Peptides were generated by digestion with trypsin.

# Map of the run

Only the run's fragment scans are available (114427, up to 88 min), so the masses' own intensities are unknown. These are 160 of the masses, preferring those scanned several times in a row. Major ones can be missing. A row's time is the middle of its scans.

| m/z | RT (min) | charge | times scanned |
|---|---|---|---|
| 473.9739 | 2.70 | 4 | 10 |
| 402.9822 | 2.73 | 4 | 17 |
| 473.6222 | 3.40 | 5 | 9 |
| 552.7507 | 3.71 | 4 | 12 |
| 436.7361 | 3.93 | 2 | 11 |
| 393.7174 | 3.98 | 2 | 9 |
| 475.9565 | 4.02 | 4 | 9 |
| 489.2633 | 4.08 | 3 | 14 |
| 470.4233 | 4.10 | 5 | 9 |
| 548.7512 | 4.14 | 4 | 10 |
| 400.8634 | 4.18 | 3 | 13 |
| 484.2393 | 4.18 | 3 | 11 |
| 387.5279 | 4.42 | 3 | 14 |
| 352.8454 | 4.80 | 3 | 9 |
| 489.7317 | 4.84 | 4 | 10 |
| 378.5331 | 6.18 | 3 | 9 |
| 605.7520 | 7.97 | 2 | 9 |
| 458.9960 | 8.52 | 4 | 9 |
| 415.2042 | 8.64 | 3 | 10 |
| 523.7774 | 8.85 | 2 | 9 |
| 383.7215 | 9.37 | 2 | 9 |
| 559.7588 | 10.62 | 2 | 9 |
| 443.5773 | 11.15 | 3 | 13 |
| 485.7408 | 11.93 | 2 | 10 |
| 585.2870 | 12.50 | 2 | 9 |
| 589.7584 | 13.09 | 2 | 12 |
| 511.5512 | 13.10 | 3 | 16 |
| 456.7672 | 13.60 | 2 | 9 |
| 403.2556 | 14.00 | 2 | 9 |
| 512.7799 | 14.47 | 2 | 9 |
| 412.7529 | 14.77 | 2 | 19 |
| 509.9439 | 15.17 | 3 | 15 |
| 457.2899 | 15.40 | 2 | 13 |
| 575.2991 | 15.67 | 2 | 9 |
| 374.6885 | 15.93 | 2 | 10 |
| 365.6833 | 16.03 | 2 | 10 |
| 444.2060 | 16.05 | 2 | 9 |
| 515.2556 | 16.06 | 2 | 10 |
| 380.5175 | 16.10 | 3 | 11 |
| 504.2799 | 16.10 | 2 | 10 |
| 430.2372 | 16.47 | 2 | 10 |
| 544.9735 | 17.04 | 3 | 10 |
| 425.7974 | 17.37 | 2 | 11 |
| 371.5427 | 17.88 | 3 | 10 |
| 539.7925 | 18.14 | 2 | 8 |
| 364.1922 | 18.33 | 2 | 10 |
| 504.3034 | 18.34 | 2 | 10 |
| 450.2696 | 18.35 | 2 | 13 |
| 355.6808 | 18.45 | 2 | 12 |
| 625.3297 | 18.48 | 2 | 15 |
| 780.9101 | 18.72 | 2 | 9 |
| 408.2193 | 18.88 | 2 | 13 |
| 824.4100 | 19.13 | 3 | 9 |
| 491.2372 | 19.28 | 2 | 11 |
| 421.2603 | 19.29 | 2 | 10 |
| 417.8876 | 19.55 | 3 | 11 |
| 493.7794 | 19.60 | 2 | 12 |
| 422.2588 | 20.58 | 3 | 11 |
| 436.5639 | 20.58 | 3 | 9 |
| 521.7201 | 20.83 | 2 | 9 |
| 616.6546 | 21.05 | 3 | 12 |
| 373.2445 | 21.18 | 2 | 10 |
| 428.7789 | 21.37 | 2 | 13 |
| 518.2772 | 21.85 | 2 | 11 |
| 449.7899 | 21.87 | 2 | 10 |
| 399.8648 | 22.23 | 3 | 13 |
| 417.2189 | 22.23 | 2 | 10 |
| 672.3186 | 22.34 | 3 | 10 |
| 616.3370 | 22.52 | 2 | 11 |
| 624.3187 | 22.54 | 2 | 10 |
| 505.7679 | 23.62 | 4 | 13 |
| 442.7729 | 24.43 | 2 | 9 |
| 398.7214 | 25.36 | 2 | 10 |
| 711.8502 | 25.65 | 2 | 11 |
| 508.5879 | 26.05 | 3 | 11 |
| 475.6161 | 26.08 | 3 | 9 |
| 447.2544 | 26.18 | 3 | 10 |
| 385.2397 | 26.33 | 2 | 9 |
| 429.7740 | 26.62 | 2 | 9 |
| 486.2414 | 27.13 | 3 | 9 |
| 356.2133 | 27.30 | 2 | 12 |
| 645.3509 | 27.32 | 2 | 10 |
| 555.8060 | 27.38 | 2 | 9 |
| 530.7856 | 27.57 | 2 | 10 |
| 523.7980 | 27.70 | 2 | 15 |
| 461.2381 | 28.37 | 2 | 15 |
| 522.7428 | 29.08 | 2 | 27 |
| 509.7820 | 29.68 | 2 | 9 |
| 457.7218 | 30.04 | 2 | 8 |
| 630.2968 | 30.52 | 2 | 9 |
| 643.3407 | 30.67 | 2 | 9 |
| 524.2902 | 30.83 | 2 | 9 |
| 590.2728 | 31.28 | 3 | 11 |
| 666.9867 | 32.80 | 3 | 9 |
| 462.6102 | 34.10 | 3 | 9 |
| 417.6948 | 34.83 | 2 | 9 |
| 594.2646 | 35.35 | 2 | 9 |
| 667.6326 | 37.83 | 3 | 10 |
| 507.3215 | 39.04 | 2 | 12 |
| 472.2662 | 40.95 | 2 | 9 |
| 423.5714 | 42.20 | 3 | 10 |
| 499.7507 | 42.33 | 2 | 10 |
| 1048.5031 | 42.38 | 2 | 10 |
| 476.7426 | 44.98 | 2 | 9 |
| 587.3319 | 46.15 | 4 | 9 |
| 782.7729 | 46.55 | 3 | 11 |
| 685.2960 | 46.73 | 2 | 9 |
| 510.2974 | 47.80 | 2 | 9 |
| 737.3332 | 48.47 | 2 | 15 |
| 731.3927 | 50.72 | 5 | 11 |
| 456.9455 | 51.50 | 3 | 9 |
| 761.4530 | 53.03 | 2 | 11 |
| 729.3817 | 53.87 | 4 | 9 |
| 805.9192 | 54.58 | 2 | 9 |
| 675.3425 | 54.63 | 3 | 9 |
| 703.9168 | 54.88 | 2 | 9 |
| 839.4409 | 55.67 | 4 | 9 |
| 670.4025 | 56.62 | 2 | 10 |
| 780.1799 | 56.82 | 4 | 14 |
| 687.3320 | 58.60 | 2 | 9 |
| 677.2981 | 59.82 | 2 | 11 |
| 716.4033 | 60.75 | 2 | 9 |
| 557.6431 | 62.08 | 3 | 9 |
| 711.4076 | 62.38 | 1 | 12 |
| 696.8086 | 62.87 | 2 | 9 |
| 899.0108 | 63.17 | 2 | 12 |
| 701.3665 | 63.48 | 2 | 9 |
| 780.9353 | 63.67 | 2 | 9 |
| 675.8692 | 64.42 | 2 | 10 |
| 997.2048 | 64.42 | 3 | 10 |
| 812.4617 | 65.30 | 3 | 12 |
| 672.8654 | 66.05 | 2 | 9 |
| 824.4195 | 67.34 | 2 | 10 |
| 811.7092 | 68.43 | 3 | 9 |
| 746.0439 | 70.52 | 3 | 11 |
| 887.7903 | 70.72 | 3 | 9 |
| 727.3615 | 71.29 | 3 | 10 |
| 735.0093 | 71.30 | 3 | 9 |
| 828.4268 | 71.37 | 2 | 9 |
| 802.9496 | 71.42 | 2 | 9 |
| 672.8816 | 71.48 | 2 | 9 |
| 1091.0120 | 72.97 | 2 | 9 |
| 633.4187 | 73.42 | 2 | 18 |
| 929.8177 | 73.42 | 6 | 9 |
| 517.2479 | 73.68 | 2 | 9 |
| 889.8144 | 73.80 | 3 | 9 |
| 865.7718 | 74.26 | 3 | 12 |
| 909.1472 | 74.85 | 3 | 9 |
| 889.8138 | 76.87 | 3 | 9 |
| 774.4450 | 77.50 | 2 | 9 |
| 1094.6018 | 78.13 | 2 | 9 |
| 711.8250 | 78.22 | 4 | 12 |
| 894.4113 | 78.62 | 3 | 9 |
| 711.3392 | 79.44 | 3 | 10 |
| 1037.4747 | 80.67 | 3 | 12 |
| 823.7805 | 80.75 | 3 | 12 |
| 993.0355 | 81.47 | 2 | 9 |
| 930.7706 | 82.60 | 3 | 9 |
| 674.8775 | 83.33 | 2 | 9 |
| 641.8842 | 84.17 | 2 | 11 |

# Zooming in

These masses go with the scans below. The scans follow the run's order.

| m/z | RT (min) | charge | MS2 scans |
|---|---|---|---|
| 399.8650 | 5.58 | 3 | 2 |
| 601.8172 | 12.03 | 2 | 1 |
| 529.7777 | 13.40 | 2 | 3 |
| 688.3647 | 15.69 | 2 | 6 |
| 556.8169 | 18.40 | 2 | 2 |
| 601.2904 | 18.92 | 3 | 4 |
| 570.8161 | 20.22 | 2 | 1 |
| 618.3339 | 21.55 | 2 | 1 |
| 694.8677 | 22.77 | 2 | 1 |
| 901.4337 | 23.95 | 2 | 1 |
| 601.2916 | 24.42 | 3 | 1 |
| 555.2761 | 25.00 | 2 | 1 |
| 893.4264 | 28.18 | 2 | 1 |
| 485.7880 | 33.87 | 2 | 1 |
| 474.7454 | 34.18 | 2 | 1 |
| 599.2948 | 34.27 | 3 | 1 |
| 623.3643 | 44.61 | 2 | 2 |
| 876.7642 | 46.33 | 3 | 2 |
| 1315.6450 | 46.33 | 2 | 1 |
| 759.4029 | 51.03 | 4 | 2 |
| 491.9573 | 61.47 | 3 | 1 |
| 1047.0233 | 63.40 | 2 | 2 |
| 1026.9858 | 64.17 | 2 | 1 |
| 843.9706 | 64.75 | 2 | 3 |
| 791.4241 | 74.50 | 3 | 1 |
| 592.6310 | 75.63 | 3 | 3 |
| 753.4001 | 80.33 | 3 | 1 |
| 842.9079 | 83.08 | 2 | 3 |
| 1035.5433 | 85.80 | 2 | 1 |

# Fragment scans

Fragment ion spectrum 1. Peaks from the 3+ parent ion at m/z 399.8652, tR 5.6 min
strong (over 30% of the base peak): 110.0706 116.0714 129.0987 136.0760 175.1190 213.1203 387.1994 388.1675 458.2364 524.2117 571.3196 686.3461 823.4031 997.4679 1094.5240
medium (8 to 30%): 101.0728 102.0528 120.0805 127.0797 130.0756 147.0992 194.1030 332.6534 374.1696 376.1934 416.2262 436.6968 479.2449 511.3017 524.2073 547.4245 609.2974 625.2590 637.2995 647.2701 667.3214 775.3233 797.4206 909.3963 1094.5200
Possible sequences:
#1 TPSSHDLAPDR with an M+2 precursor (0.99)
Identified fragments:
imm(H) 110.0706
y1 175.1190
y3++ 194.1030
y3 387.1994
y4 458.2364
int(PSSHD) 524.2117
y5 571.3196
b6 625.2590
y6 686.3461
y7 823.4031
y9 997.4679
y10 1094.5240

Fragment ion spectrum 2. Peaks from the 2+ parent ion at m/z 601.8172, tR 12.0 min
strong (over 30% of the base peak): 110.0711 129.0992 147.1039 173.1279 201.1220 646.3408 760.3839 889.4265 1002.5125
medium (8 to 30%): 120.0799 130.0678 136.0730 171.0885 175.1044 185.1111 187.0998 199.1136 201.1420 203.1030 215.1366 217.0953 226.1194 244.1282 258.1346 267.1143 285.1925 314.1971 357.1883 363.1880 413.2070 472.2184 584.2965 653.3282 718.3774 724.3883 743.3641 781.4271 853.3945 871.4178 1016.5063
Possible sequences:
#1 SIIENPSVESK (0.99)
Identified fragments:
a2 173.1279
b2 201.1220
y3 363.1880
y6 646.3408
y7-NH3 743.3641
y7 760.3839
y8-H2O 871.4178
y8 889.4265
y9 1002.5125

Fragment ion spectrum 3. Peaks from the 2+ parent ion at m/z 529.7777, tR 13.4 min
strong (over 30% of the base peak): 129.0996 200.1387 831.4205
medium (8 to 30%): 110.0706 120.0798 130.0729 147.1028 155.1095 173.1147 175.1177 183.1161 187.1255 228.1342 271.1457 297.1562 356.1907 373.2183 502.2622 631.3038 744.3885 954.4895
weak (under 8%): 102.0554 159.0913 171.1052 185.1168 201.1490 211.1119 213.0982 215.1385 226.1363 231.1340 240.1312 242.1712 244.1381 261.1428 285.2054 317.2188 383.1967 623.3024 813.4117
Possible sequences:
#1 NLSIEEPTR (0.99)
Identified fragments:
imm(E) 102.0554
y1 175.1177
a2 200.1387
b2 228.1342
b3-H2O 297.1562
y3-NH3 356.1907
y3 373.2183
y4 502.2622
y5 631.3038
y6 744.3885
y7-H2O 813.4117
y7 831.4205

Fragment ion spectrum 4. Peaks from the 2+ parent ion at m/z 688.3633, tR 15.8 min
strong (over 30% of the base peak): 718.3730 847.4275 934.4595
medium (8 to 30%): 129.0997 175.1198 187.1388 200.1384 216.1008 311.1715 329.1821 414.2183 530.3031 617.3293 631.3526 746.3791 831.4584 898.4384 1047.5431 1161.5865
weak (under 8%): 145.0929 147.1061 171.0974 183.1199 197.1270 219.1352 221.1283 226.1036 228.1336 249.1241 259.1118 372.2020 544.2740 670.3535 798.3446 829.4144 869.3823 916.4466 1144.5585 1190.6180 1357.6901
Possible sequences:
#1 LTNLSTDTGANLR (0.99)
Identified fragments:
y1 175.1198
b2-H2O 197.1270
int(NL-CO) 200.1384
int(NL) 228.1336
b3-H2O 311.1715
b3 329.1821
y5 530.3031
y6 631.3526
y7 746.3791
y8-H2O 829.4144
y8 847.4275
y9-H2O 916.4466
y9 934.4595
y10 1047.5431
y11-NH3 1144.5585
y11 1161.5865

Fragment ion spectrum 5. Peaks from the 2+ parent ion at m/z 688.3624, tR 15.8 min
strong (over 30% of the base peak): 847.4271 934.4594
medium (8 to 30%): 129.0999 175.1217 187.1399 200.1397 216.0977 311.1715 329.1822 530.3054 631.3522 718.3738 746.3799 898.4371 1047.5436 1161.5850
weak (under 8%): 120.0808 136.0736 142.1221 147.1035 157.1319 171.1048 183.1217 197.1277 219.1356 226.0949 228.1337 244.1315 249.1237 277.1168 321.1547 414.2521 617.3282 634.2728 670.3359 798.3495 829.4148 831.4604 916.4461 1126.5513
Same precursor as scan 4 and at about the same time. Shared peaks include that scan's y1, y5, y6, y7, y8, y9, y10 and y11.
Possible sequences:
#1 LTNLSTDTGANLR (0.99)
Identified fragments:
y1 175.1217
b2-H2O 197.1277
int(NL-CO) 200.1397
int(TN) 216.0977
int(NL) 228.1337
b3-H2O 311.1715
b3 329.1822
y5 530.3054
y6 631.3522
y7 746.3799
y8-H2O 829.4148
y8 847.4271
y9-H2O 916.4461
y9 934.4594
y10 1047.5436
y11 1161.5850

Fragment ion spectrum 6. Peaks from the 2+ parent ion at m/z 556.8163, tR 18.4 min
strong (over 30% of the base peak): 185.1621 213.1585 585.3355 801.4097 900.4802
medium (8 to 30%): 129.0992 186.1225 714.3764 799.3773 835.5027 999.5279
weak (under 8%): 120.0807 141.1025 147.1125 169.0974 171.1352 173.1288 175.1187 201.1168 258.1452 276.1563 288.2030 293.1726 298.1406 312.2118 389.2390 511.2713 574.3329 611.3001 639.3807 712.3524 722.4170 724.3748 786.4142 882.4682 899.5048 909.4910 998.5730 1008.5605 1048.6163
Possible sequences:
#1 IVVSEPAEIR (0.90)
Identified fragments:
int(PA-CO) 141.1025
int(PA) 169.0974
y1 175.1187
a2 185.1621
b2 213.1585
y2 288.2030
y5++ 293.1726
int(EPA) 298.1406
y5 585.3355
y6 714.3764
y7 801.4097
y8-H2O 882.4682
y8 900.4802

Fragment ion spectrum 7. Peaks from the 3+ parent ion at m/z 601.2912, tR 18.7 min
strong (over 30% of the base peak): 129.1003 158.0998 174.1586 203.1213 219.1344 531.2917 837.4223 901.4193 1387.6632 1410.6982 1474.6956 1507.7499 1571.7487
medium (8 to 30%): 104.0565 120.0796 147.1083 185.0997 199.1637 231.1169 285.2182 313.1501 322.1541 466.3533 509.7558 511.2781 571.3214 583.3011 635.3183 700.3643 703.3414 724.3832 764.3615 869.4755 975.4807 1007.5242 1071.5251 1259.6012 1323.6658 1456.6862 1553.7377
Possible sequences:
#1 MVPSGASTGIHEALEM(ox)R (0.99)
Identified fragments:
a2 203.1213
b2 231.1169
int(PSGA) 313.1501
y2 322.1541
y5-CH4SO 571.3214
y5 635.3183
y6-CH4SO 700.3643
y6 764.3615
y7-CH4SO 837.4223
y7 901.4193
y9-CH4SO 1007.5242
y9 1071.5251
y11 1259.6012
y13-CH4SO 1323.6658
y13 1387.6632
y14-CH4SO 1410.6982
y14-H2O 1456.6862
y14 1474.6956
y15-CH4SO 1507.7499
y15-H2O 1553.7377
y15 1571.7487

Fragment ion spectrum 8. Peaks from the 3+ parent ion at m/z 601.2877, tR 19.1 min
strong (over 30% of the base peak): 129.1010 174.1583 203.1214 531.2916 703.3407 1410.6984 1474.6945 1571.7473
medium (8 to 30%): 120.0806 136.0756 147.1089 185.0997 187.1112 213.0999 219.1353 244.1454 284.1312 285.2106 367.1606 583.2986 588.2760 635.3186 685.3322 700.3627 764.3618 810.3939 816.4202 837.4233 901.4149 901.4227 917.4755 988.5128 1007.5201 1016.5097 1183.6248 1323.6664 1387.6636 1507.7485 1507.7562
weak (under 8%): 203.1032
Same precursor as scan 7 and at about the same time. Recurring here: that scan's y5, y6, y7, y13, y14 and y15.
Possible sequences:
#1 MVPSGASTGIHEALEM(ox)R (0.75)
Identified fragments:
a2 203.1214
y5 635.3186
y13-H2O++ 685.3322
y6-CH4SO 700.3627
y6 764.3618
y7-CH4SO 837.4233
y7 901.4227
y13-CH4SO 1323.6664
y13 1387.6636
y14-CH4SO 1410.6984
y14 1474.6945
y15-CH4SO 1507.7485
y15 1571.7473

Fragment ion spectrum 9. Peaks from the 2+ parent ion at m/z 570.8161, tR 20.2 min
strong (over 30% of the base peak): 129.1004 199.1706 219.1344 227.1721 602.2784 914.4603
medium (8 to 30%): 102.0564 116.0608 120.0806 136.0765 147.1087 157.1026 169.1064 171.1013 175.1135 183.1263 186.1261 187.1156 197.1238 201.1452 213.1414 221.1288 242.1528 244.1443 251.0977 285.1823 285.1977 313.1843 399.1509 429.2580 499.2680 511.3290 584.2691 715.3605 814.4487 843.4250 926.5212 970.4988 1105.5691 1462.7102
Possible sequences:
#1 LLAGAIPADDGK (0.90)
Identified fragments:
b2 227.1721
int(PADD) 399.1509
y6-H2O 584.2691
y6 602.2784
y7 715.3605
y9 843.4250
y10 914.4603

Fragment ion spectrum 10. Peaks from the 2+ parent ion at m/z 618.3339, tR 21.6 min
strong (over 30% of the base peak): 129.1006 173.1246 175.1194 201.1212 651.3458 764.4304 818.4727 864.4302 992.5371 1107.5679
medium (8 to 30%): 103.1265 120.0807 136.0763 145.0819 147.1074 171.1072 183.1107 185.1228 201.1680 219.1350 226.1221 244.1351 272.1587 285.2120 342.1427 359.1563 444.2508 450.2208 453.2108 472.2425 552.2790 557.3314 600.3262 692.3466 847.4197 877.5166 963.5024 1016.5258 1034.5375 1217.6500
Possible sequences:
#1 KDDILVVYDR (0.99)
Identified fragments:
imm(Y) 136.0763
y1 175.1194
b2-H2O 226.1221
b3 359.1563
y3 453.2108
b4 472.2425
y4 552.2790
y5 651.3458
y6 764.4304
y7 877.5166
y8 992.5371
y9 1107.5679

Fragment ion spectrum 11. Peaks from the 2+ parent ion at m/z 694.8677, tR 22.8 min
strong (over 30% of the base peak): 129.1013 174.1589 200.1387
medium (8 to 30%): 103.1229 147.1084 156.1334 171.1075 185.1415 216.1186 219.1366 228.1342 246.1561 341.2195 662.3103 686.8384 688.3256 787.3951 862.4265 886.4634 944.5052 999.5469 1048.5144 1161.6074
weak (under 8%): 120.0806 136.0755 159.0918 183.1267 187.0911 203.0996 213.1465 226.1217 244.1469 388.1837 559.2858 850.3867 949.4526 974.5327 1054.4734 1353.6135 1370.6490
Possible sequences: unknown

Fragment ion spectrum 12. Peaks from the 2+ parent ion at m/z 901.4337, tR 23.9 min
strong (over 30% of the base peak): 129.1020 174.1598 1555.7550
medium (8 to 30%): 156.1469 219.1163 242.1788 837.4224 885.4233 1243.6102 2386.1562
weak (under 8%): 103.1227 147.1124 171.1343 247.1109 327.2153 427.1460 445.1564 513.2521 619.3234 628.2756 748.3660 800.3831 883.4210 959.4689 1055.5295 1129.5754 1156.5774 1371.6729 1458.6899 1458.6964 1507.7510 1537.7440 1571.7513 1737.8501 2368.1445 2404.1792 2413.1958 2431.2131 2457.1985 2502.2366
Possible sequences:
#1 M(ox)VPSGASTGIHEALEMR (0.99)
Identified fragments:
a2 219.1163
b2 247.1109
y5 619.3234
b7-H2O 628.2756
y6 748.3660
y7 885.4233
y9 1055.5295
y10 1156.5774
y11 1243.6102
y13 1371.6729
y14 1458.6964
y15-H2O 1537.7440
y15 1555.7550

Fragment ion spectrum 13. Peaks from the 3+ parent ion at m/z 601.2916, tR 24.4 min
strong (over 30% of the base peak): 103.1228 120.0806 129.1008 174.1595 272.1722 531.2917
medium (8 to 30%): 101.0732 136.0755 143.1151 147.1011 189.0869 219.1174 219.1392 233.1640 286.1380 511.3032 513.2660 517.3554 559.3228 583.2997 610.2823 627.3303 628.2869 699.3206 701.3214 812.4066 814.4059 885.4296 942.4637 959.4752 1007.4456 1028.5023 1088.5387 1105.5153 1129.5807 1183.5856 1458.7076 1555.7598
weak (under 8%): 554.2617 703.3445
Possible sequences:
#1 M(ox)VPSGASTGIHEALEMR (0.30)
#2 MVP(ox)SGASTGIHEALEMR (0.15)
Same sequence; the site is what is uncertain.
Identified fragments for the first candidate:
a2 219.1174
b7-H2O 628.2869
y7 885.4296
y14 1458.7076
y15 1555.7598

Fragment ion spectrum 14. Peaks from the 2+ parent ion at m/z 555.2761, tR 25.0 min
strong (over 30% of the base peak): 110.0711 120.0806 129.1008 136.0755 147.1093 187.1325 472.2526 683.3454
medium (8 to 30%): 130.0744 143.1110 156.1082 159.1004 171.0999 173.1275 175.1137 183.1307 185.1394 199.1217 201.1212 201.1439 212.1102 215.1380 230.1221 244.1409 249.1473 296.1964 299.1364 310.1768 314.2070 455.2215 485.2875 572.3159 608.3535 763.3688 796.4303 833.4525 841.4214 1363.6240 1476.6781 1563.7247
Possible sequences: not identified

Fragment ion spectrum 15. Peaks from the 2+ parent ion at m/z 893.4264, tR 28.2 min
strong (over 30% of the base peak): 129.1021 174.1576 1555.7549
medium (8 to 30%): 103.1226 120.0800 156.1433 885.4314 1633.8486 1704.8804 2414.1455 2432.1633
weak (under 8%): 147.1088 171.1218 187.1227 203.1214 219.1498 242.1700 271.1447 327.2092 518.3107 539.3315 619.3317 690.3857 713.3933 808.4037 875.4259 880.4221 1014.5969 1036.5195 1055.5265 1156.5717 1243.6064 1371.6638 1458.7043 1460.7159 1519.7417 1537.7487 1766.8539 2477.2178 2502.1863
Against scan 7, this peptide measures about 16.01 Da lighter. Shifted by that mass: that scan's y9 to 1055.5265, y11 to 1243.6064, y13 to 1371.6638, y14 to 1458.7043, y15 to 1555.7549.
Possible sequences:
#1 MVPSGASTGIHEALEMR (0.90)
Identified fragments:
a2 203.1214
y5 619.3317
y7 885.4314
y9 1055.5265
y10 1156.5717
y11 1243.6064
y13 1371.6638
y14 1458.7043
y15-H2O 1537.7487
y15 1555.7549

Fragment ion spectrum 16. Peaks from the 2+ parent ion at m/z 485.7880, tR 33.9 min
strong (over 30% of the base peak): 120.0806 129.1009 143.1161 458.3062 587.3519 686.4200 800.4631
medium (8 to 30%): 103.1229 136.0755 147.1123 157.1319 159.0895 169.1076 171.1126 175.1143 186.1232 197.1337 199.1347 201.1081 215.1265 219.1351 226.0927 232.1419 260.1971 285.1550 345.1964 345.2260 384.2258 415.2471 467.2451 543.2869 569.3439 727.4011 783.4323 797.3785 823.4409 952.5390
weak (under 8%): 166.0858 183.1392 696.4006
Possible sequences:
#1 GLNVEIIGR (0.99)
Identified fragments:
a2 143.1161
b2 171.1126
y2 232.1419
b3 285.1550
y3 345.2260
b4 384.2258
y4 458.3062
y5-H2O 569.3439
y5 587.3519
y6 686.4200
y7-NH3 783.4323
y7 800.4631

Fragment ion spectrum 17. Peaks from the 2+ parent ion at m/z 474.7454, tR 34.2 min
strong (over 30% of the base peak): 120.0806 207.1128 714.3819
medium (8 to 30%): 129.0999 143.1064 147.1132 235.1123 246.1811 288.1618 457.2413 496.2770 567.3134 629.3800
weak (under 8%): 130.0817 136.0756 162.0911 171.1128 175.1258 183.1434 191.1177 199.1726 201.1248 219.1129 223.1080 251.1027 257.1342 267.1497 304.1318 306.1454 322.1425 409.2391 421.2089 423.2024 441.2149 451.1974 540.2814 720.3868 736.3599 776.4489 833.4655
Possible sequences:
#1 SFFASYVK (0.99)
Identified fragments:
imm(F) 120.0806
imm(Y) 136.0756
y1 147.1132
int(FA-CO) 191.1177
a2 207.1128
int(FA) 219.1129
int(SY-CO) 223.1080
y2 246.1811
int(SY) 251.1027
int(ASY-H2O) 304.1318
int(FAS) 306.1454
int(ASY) 322.1425
int(ASYV) 421.2089
y4 496.2770
y5 567.3134
y6 714.3819

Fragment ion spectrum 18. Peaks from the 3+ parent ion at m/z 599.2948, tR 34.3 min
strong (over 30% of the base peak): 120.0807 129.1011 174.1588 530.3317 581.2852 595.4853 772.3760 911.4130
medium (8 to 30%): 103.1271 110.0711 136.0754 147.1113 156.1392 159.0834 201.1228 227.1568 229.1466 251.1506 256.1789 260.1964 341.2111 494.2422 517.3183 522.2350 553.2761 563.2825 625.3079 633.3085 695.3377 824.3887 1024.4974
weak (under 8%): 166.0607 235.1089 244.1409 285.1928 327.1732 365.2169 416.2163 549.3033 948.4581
Possible sequences:
#1 IHPGYGFLSENSEFAK (0.99)
Identified fragments:
imm(H) 110.0711
imm(F) 120.0807
y1-H2O 129.1011
imm(Y) 136.0754
y1 147.1113
y2-NH3 201.1228
b2 251.1506
y3 365.2169
int(PGYGF) 522.2350
y5-H2O 563.2825
y5 581.2852
b6 625.3079
y6 695.3377
b7 772.3760
y7 824.3887
y8 911.4130
y9 1024.4974

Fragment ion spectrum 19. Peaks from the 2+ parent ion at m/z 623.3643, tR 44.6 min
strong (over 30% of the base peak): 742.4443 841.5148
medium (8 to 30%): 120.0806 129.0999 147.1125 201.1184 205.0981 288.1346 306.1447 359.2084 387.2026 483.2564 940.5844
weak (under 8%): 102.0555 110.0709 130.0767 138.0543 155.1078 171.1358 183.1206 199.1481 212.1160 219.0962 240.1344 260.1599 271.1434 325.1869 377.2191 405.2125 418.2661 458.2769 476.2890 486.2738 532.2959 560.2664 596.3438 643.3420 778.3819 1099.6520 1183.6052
Possible sequences:
#1 FGTVVPNLSAIK (0.99)
Identified fragments:
imm(F) 120.0806
y1 147.1125
b2 205.0981
b3-H2O 288.1346
b3 306.1447
int(PNL) 325.1869
a4 377.2191
b4-H2O 387.2026
b4 405.2125
y4 418.2661
int(PNLSA) 483.2564
b5-H2O 486.2738
int(PNLSAI) 596.3438
y7 742.4443
y8 841.5148
y9 940.5844

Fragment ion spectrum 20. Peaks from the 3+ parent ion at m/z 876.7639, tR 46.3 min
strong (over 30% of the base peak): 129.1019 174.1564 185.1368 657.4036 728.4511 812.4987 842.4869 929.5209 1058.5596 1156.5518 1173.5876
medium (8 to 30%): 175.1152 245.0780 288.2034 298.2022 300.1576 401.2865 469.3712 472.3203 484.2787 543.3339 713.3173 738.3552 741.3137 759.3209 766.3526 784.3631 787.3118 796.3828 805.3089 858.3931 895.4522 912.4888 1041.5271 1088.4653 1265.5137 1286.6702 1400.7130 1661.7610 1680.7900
Possible sequences:
#1 IALADAGDSVEDANLDESNANAAILR (0.90)
Identified fragments:
int(ED) 245.0780
y2 288.2034
int(LAD) 300.1576
y3 401.2865
y4 472.3203
b5 484.2787
y6 657.4036
y7 728.4511
b9-H2O 796.3828
y8 842.4869
b10-H2O 895.4522
y9-NH3 912.4888
y9 929.5209
y10-NH3 1041.5271
y10 1058.5596
y11-NH3 1156.5518
y11 1173.5876
y12 1286.6702
y13 1400.7130

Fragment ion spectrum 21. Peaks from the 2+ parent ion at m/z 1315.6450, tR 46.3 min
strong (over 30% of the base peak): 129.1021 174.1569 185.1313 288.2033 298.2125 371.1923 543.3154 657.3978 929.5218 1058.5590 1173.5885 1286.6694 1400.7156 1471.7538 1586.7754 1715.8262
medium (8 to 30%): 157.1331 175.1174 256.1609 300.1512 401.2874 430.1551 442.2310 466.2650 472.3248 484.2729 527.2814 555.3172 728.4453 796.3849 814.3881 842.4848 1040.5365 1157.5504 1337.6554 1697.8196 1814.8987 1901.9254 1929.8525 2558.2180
Possible sequences:
#1 IALADAGDSVEDANLDESNANAAILR with an M+2 precursor (0.99)
Identified fragments:
a2 157.1331
y1 175.1174
b2 185.1313
y2 288.2033
b3 298.2125
int(ALAD) 371.1923
y3 401.2874
int(EDAN) 430.1551
b5-H2O 466.2650
y4 472.3248
b5 484.2729
b6 555.3172
y6 657.3978
y7 728.4453
b9-H2O 796.3849
b9 814.3881
y8 842.4848
y9 929.5218
y10-H2O 1040.5365
y10 1058.5590
b12 1157.5504
y11 1173.5885
y12 1286.6694
y13 1400.7156
y14 1471.7538
y15 1586.7754
y16-H2O 1697.8196
y16 1715.8262
y17 1814.8987
y18 1901.9254

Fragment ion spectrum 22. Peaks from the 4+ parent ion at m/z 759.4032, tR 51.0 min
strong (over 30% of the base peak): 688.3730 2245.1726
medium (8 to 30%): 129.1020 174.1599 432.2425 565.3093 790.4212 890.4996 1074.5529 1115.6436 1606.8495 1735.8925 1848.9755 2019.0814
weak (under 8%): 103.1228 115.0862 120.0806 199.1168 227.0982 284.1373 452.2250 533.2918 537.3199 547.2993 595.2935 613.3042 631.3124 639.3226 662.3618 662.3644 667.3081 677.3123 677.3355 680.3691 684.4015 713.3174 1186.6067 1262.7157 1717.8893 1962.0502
Possible sequences:
#1 GTVHGLPQPEGLLESQEFPKPIFTPSTK (0.99)
Identified fragments:
imm(F) 120.0806
y1-H2O 129.1020
y4 432.2425
b5 452.2250
y5 533.2918
b6-H2O 547.2993
b6 565.3093
b7 662.3618
b8 790.4212
y8 890.4996
y10 1115.6436
y11 1262.7157
y14 1606.8495
y15-H2O 1717.8893
y15 1735.8925
y16 1848.9755
y17 1962.0502
y18 2019.0814
y20 2245.1726

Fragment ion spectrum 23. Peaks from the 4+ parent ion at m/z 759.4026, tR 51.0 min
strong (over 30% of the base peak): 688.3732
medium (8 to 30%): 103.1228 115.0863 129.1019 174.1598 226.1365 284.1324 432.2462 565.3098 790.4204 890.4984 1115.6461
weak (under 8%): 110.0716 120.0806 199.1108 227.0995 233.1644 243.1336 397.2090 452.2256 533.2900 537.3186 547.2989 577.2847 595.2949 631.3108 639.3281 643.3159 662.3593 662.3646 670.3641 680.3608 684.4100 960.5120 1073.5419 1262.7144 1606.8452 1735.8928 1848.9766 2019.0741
Same precursor as scan 22 and at about the same time. The peaks in common include that scan's y5, y8, y10, y11, y14, y15, y16 and y18.
Possible sequences:
#1 GTVHGLPQPEGLLESQEFPKPIFTPSTK (0.99)
Identified fragments:
imm(H) 110.0716
imm(F) 120.0806
y1-H2O 129.1019
int(PEGL) 397.2090
y4 432.2462
b5 452.2256
y5 533.2900
a6 537.3186
b6-H2O 547.2989
b6 565.3098
b7 662.3646
y6 680.3608
int(PKPIFT) 684.4100
b8 790.4204
y8 890.4984
b11 1073.5419
y10 1115.6461
y11 1262.7144
y14 1606.8452
y15 1735.8928
y16 1848.9766
y18 2019.0741

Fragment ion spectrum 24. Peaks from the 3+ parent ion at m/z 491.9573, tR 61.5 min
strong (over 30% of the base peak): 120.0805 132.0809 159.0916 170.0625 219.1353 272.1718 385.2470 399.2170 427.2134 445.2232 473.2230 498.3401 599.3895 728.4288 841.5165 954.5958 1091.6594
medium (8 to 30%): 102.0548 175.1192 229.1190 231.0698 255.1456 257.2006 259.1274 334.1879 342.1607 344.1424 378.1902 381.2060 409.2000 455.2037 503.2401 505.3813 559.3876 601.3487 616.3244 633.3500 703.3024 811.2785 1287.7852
Possible sequences:
#1 WPVHLIETLLPR (0.50)
#2 WPVHLLETLLPR (0.50)
The I/L forms fit the peaks equally well.
Identified fragments for the first candidate:
imm(E) 102.0548
imm(W) 159.0916
y1 175.1192
y2-NH3 255.1456
y2 272.1718
int(PVH) 334.1879
y4 498.3401
y5 599.3895
b5 633.3500
y6 728.4288
y7 841.5165
y8 954.5958
y9 1091.6594
y11 1287.7852

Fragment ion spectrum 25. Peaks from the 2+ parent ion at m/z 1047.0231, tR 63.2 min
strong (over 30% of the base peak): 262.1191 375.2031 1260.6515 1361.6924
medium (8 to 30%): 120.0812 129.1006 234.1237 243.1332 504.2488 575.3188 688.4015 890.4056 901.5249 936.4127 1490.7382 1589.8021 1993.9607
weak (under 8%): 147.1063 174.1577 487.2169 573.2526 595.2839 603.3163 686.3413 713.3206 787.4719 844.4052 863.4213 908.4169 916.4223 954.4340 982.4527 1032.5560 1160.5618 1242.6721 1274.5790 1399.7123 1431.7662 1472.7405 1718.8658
Possible sequences:
#1 NFIEVETPMMNVIAGGATAK (0.99)
Identified fragments:
imm(F) 120.0812
a2 234.1237
int(IE) 243.1332
b2 262.1191
b3 375.2031
b4-NH3 487.2169
b4 504.2488
int(PMMNV) 573.2526
y7 575.3188
b5 603.3163
int(PMMNVI) 686.3413
y8 688.4015
y9 787.4719
y10 901.5249
y11 1032.5560
y13 1260.6515
y14 1361.6924
y15-H2O 1472.7405
y15 1490.7382
y16 1589.8021
y17 1718.8658

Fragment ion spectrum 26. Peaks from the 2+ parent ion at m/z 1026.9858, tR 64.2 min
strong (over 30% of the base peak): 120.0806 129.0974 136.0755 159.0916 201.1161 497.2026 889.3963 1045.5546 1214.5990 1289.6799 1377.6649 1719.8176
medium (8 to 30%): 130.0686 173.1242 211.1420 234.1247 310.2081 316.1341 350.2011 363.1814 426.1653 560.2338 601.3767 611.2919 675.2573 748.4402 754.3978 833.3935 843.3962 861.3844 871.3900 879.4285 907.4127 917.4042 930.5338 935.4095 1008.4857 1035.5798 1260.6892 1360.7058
Possible sequences:
#1 KYPIVSIEDPFAEDDWE (0.75)
Identified fragments:
imm(F) 120.0806
imm(Y) 136.0755
imm(W) 159.0916
y2-H2O 316.1341
int(PFAED) 560.2338
b5 601.3767
b8 930.5338
b9 1045.5546
b11 1289.6799
b12 1360.7058
b15 1719.8176

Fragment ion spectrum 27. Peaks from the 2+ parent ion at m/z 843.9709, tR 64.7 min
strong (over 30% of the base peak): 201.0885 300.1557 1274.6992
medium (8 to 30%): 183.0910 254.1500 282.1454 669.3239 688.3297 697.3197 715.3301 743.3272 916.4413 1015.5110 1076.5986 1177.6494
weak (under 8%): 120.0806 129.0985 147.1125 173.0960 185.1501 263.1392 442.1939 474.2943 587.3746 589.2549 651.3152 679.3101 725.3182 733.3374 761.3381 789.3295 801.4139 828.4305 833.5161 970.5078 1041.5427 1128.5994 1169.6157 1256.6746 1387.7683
Possible sequences:
#1 EAVIPTNEFVIDVIK (0.99)
Identified fragments:
imm(F) 120.0806
y1 147.1125
b2 201.0885
b3-H2O 282.1454
b3 300.1557
int(PTNE) 442.1939
y4 474.2943
y5 587.3746
int(PTNEFV) 688.3297
y7 833.5161
y9 1076.5986
y10 1177.6494
y11-H2O 1256.6746
y11 1274.6992
y12 1387.7683

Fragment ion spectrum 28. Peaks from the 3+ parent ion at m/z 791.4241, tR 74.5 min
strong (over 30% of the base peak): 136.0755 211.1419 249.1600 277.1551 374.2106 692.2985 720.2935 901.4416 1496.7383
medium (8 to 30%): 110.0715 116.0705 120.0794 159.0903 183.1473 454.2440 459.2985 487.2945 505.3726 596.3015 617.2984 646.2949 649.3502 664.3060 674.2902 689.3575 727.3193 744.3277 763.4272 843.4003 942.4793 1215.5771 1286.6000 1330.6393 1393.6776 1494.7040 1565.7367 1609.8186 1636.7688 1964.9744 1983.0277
Possible sequences:
#1 IYIPLYLPLGDNVPDLEYHK (0.90)
Identified fragments:
imm(H) 110.0715
imm(Y) 136.0755
a2 249.1600
b2 277.1551
int(YIP) 374.2106
a4 459.2985
b4 487.2945
int(PLGDNV) 596.3015
y5 689.3575
b6 763.4272
y7 901.4416
y11 1286.6000
y13 1496.7383
y14 1609.8186
y17 1983.0277

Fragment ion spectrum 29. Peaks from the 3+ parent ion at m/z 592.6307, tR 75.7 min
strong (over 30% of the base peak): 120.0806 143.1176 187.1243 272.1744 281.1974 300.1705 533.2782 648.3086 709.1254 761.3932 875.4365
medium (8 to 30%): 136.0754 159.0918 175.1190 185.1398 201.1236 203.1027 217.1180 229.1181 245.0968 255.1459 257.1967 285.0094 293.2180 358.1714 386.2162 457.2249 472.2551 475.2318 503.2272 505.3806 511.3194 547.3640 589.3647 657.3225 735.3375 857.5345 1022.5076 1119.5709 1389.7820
Possible sequences:
#1 LWLDEPFNLDFNPR (0.99)
Identified fragments:
imm(F) 120.0806
imm(W) 159.0918
y1 175.1190
int(LD-CO) 201.1236
int(LD) 229.1181
y2-NH3 255.1459
y2 272.1744
b2 300.1705
y3 386.2162
int(PFNL) 472.2551
y4 533.2782
y5 648.3086
b5 657.3225
y6 761.3932
y7 875.4365
y8 1022.5076
y9 1119.5709

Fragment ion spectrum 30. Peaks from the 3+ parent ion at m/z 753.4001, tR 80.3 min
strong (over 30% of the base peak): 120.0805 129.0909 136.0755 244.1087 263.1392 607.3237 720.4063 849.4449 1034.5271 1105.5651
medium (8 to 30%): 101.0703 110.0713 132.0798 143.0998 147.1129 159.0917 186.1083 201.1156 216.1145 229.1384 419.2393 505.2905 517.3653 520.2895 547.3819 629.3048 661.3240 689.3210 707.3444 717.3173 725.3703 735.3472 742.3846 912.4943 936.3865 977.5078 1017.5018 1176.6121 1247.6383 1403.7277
Possible sequences:
#1 GWGQSIIIGVAAAGQEISTRPF (0.99)
Identified fragments:
imm(Q) 101.0703
imm(F) 120.0805
imm(W) 159.0917
a2 216.1145
b2 244.1087
y2 263.1392
y3 419.2393
y4 520.2895
y5 607.3237
b6 629.3048
y6 720.4063
b7-NH3 725.3703
b7 742.3846
y7 849.4449
b9 912.4943
y8 977.5078
y9-NH3 1017.5018
y9 1034.5271
y10 1105.5651
y11 1176.6121
y12 1247.6383
y14 1403.7277

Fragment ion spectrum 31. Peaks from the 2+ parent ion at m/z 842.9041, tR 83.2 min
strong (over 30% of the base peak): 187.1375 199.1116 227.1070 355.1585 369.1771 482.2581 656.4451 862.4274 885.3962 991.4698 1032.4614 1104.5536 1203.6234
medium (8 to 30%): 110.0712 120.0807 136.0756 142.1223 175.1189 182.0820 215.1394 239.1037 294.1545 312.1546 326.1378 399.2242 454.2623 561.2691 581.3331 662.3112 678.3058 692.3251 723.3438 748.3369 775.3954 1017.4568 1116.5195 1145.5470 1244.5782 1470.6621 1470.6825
Possible sequences:
#1 LTPEQVMYHFISGY (0.99)
Identified fragments:
imm(H) 110.0712
imm(F) 120.0807
imm(Y) 136.0756
y1 182.0820
b2 215.1394
y2 239.1037
y3 326.1378
y11-H2O++ 678.3058
y6 723.3438
int(PEQVMY) 748.3369
y8 1017.4568
y9 1116.5195
y10 1244.5782
y12 1470.6621

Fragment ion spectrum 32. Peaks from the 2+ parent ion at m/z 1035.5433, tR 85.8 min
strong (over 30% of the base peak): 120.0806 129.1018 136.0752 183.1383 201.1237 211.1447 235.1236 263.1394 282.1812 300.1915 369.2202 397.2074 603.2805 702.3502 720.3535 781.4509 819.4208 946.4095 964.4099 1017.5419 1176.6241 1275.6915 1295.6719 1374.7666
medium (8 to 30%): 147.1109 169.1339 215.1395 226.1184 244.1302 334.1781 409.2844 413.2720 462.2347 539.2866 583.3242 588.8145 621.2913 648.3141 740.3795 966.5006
Possible sequences:
#1 VYADATVVFPLVVAATFASE (0.90)
Identified fragments:
imm(F) 120.0806
imm(Y) 136.0752
int(AAT-H2O) 226.1184
int(AAT) 244.1302
b2 263.1394
int(TVV-H2O) 282.1812
int(TVV) 300.1915
b3 334.1781
b6-H2O 603.2805
b6 621.2913
b7-H2O 702.3502
b7 720.3535
b8 819.4208
b9 966.5006
b11 1176.6241
b12 1275.6915
b13 1374.7666

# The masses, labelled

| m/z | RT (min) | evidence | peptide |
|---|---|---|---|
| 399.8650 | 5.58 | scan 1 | TPSSHDLAPDR with an M+2 precursor |
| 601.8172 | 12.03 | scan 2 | SIIENPSVESK |
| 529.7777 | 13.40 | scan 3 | NLSIEEPTR |
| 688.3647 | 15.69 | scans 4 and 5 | LTNLSTDTGANLR |
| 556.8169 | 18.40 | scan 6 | IVVSEPAEIR |
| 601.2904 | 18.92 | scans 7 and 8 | MVPSGASTGIHEALEM(ox)R |
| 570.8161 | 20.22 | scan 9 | LLAGAIPADDGK |
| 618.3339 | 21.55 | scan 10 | KDDILVVYDR |
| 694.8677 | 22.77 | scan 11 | not assigned |
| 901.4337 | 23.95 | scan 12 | M(ox)VPSGASTGIHEALEMR |
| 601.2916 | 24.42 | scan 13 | M(ox)VPSGASTGIHEALEMR (only a guess) |
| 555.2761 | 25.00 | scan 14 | not assigned |
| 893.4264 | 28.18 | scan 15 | MVPSGASTGIHEALEMR |
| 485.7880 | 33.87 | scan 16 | GLNVEIIGR |
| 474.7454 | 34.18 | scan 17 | SFFASYVK |
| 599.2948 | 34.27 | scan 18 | IHPGYGFLSENSEFAK |
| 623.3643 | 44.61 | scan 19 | FGTVVPNLSAIK |
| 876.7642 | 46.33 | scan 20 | IALADAGDSVEDANLDESNANAAILR |
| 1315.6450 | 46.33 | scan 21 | IALADAGDSVEDANLDESNANAAILR with an M+2 precursor |
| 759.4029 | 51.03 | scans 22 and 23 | GTVHGLPQPEGLLESQEFPKPIFTPSTK |
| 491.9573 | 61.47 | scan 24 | WPVHLIETLLPR (I or L uncertain) |
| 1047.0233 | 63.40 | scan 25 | NFIEVETPMMNVIAGGATAK |
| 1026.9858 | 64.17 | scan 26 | KYPIVSIEDPFAEDDWE (uncertain) |
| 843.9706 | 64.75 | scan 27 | EAVIPTNEFVIDVIK |
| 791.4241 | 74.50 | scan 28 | IYIPLYLPLGDNVPDLEYHK |
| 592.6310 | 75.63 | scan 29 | LWLDEPFNLDFNPR |
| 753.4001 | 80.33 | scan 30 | GWGQSIIIGVAAAGQEISTRPF |
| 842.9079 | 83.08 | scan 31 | LTPEQVMYHFISGY |
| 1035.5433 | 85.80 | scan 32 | VYADATVVFPLVVAATFASE |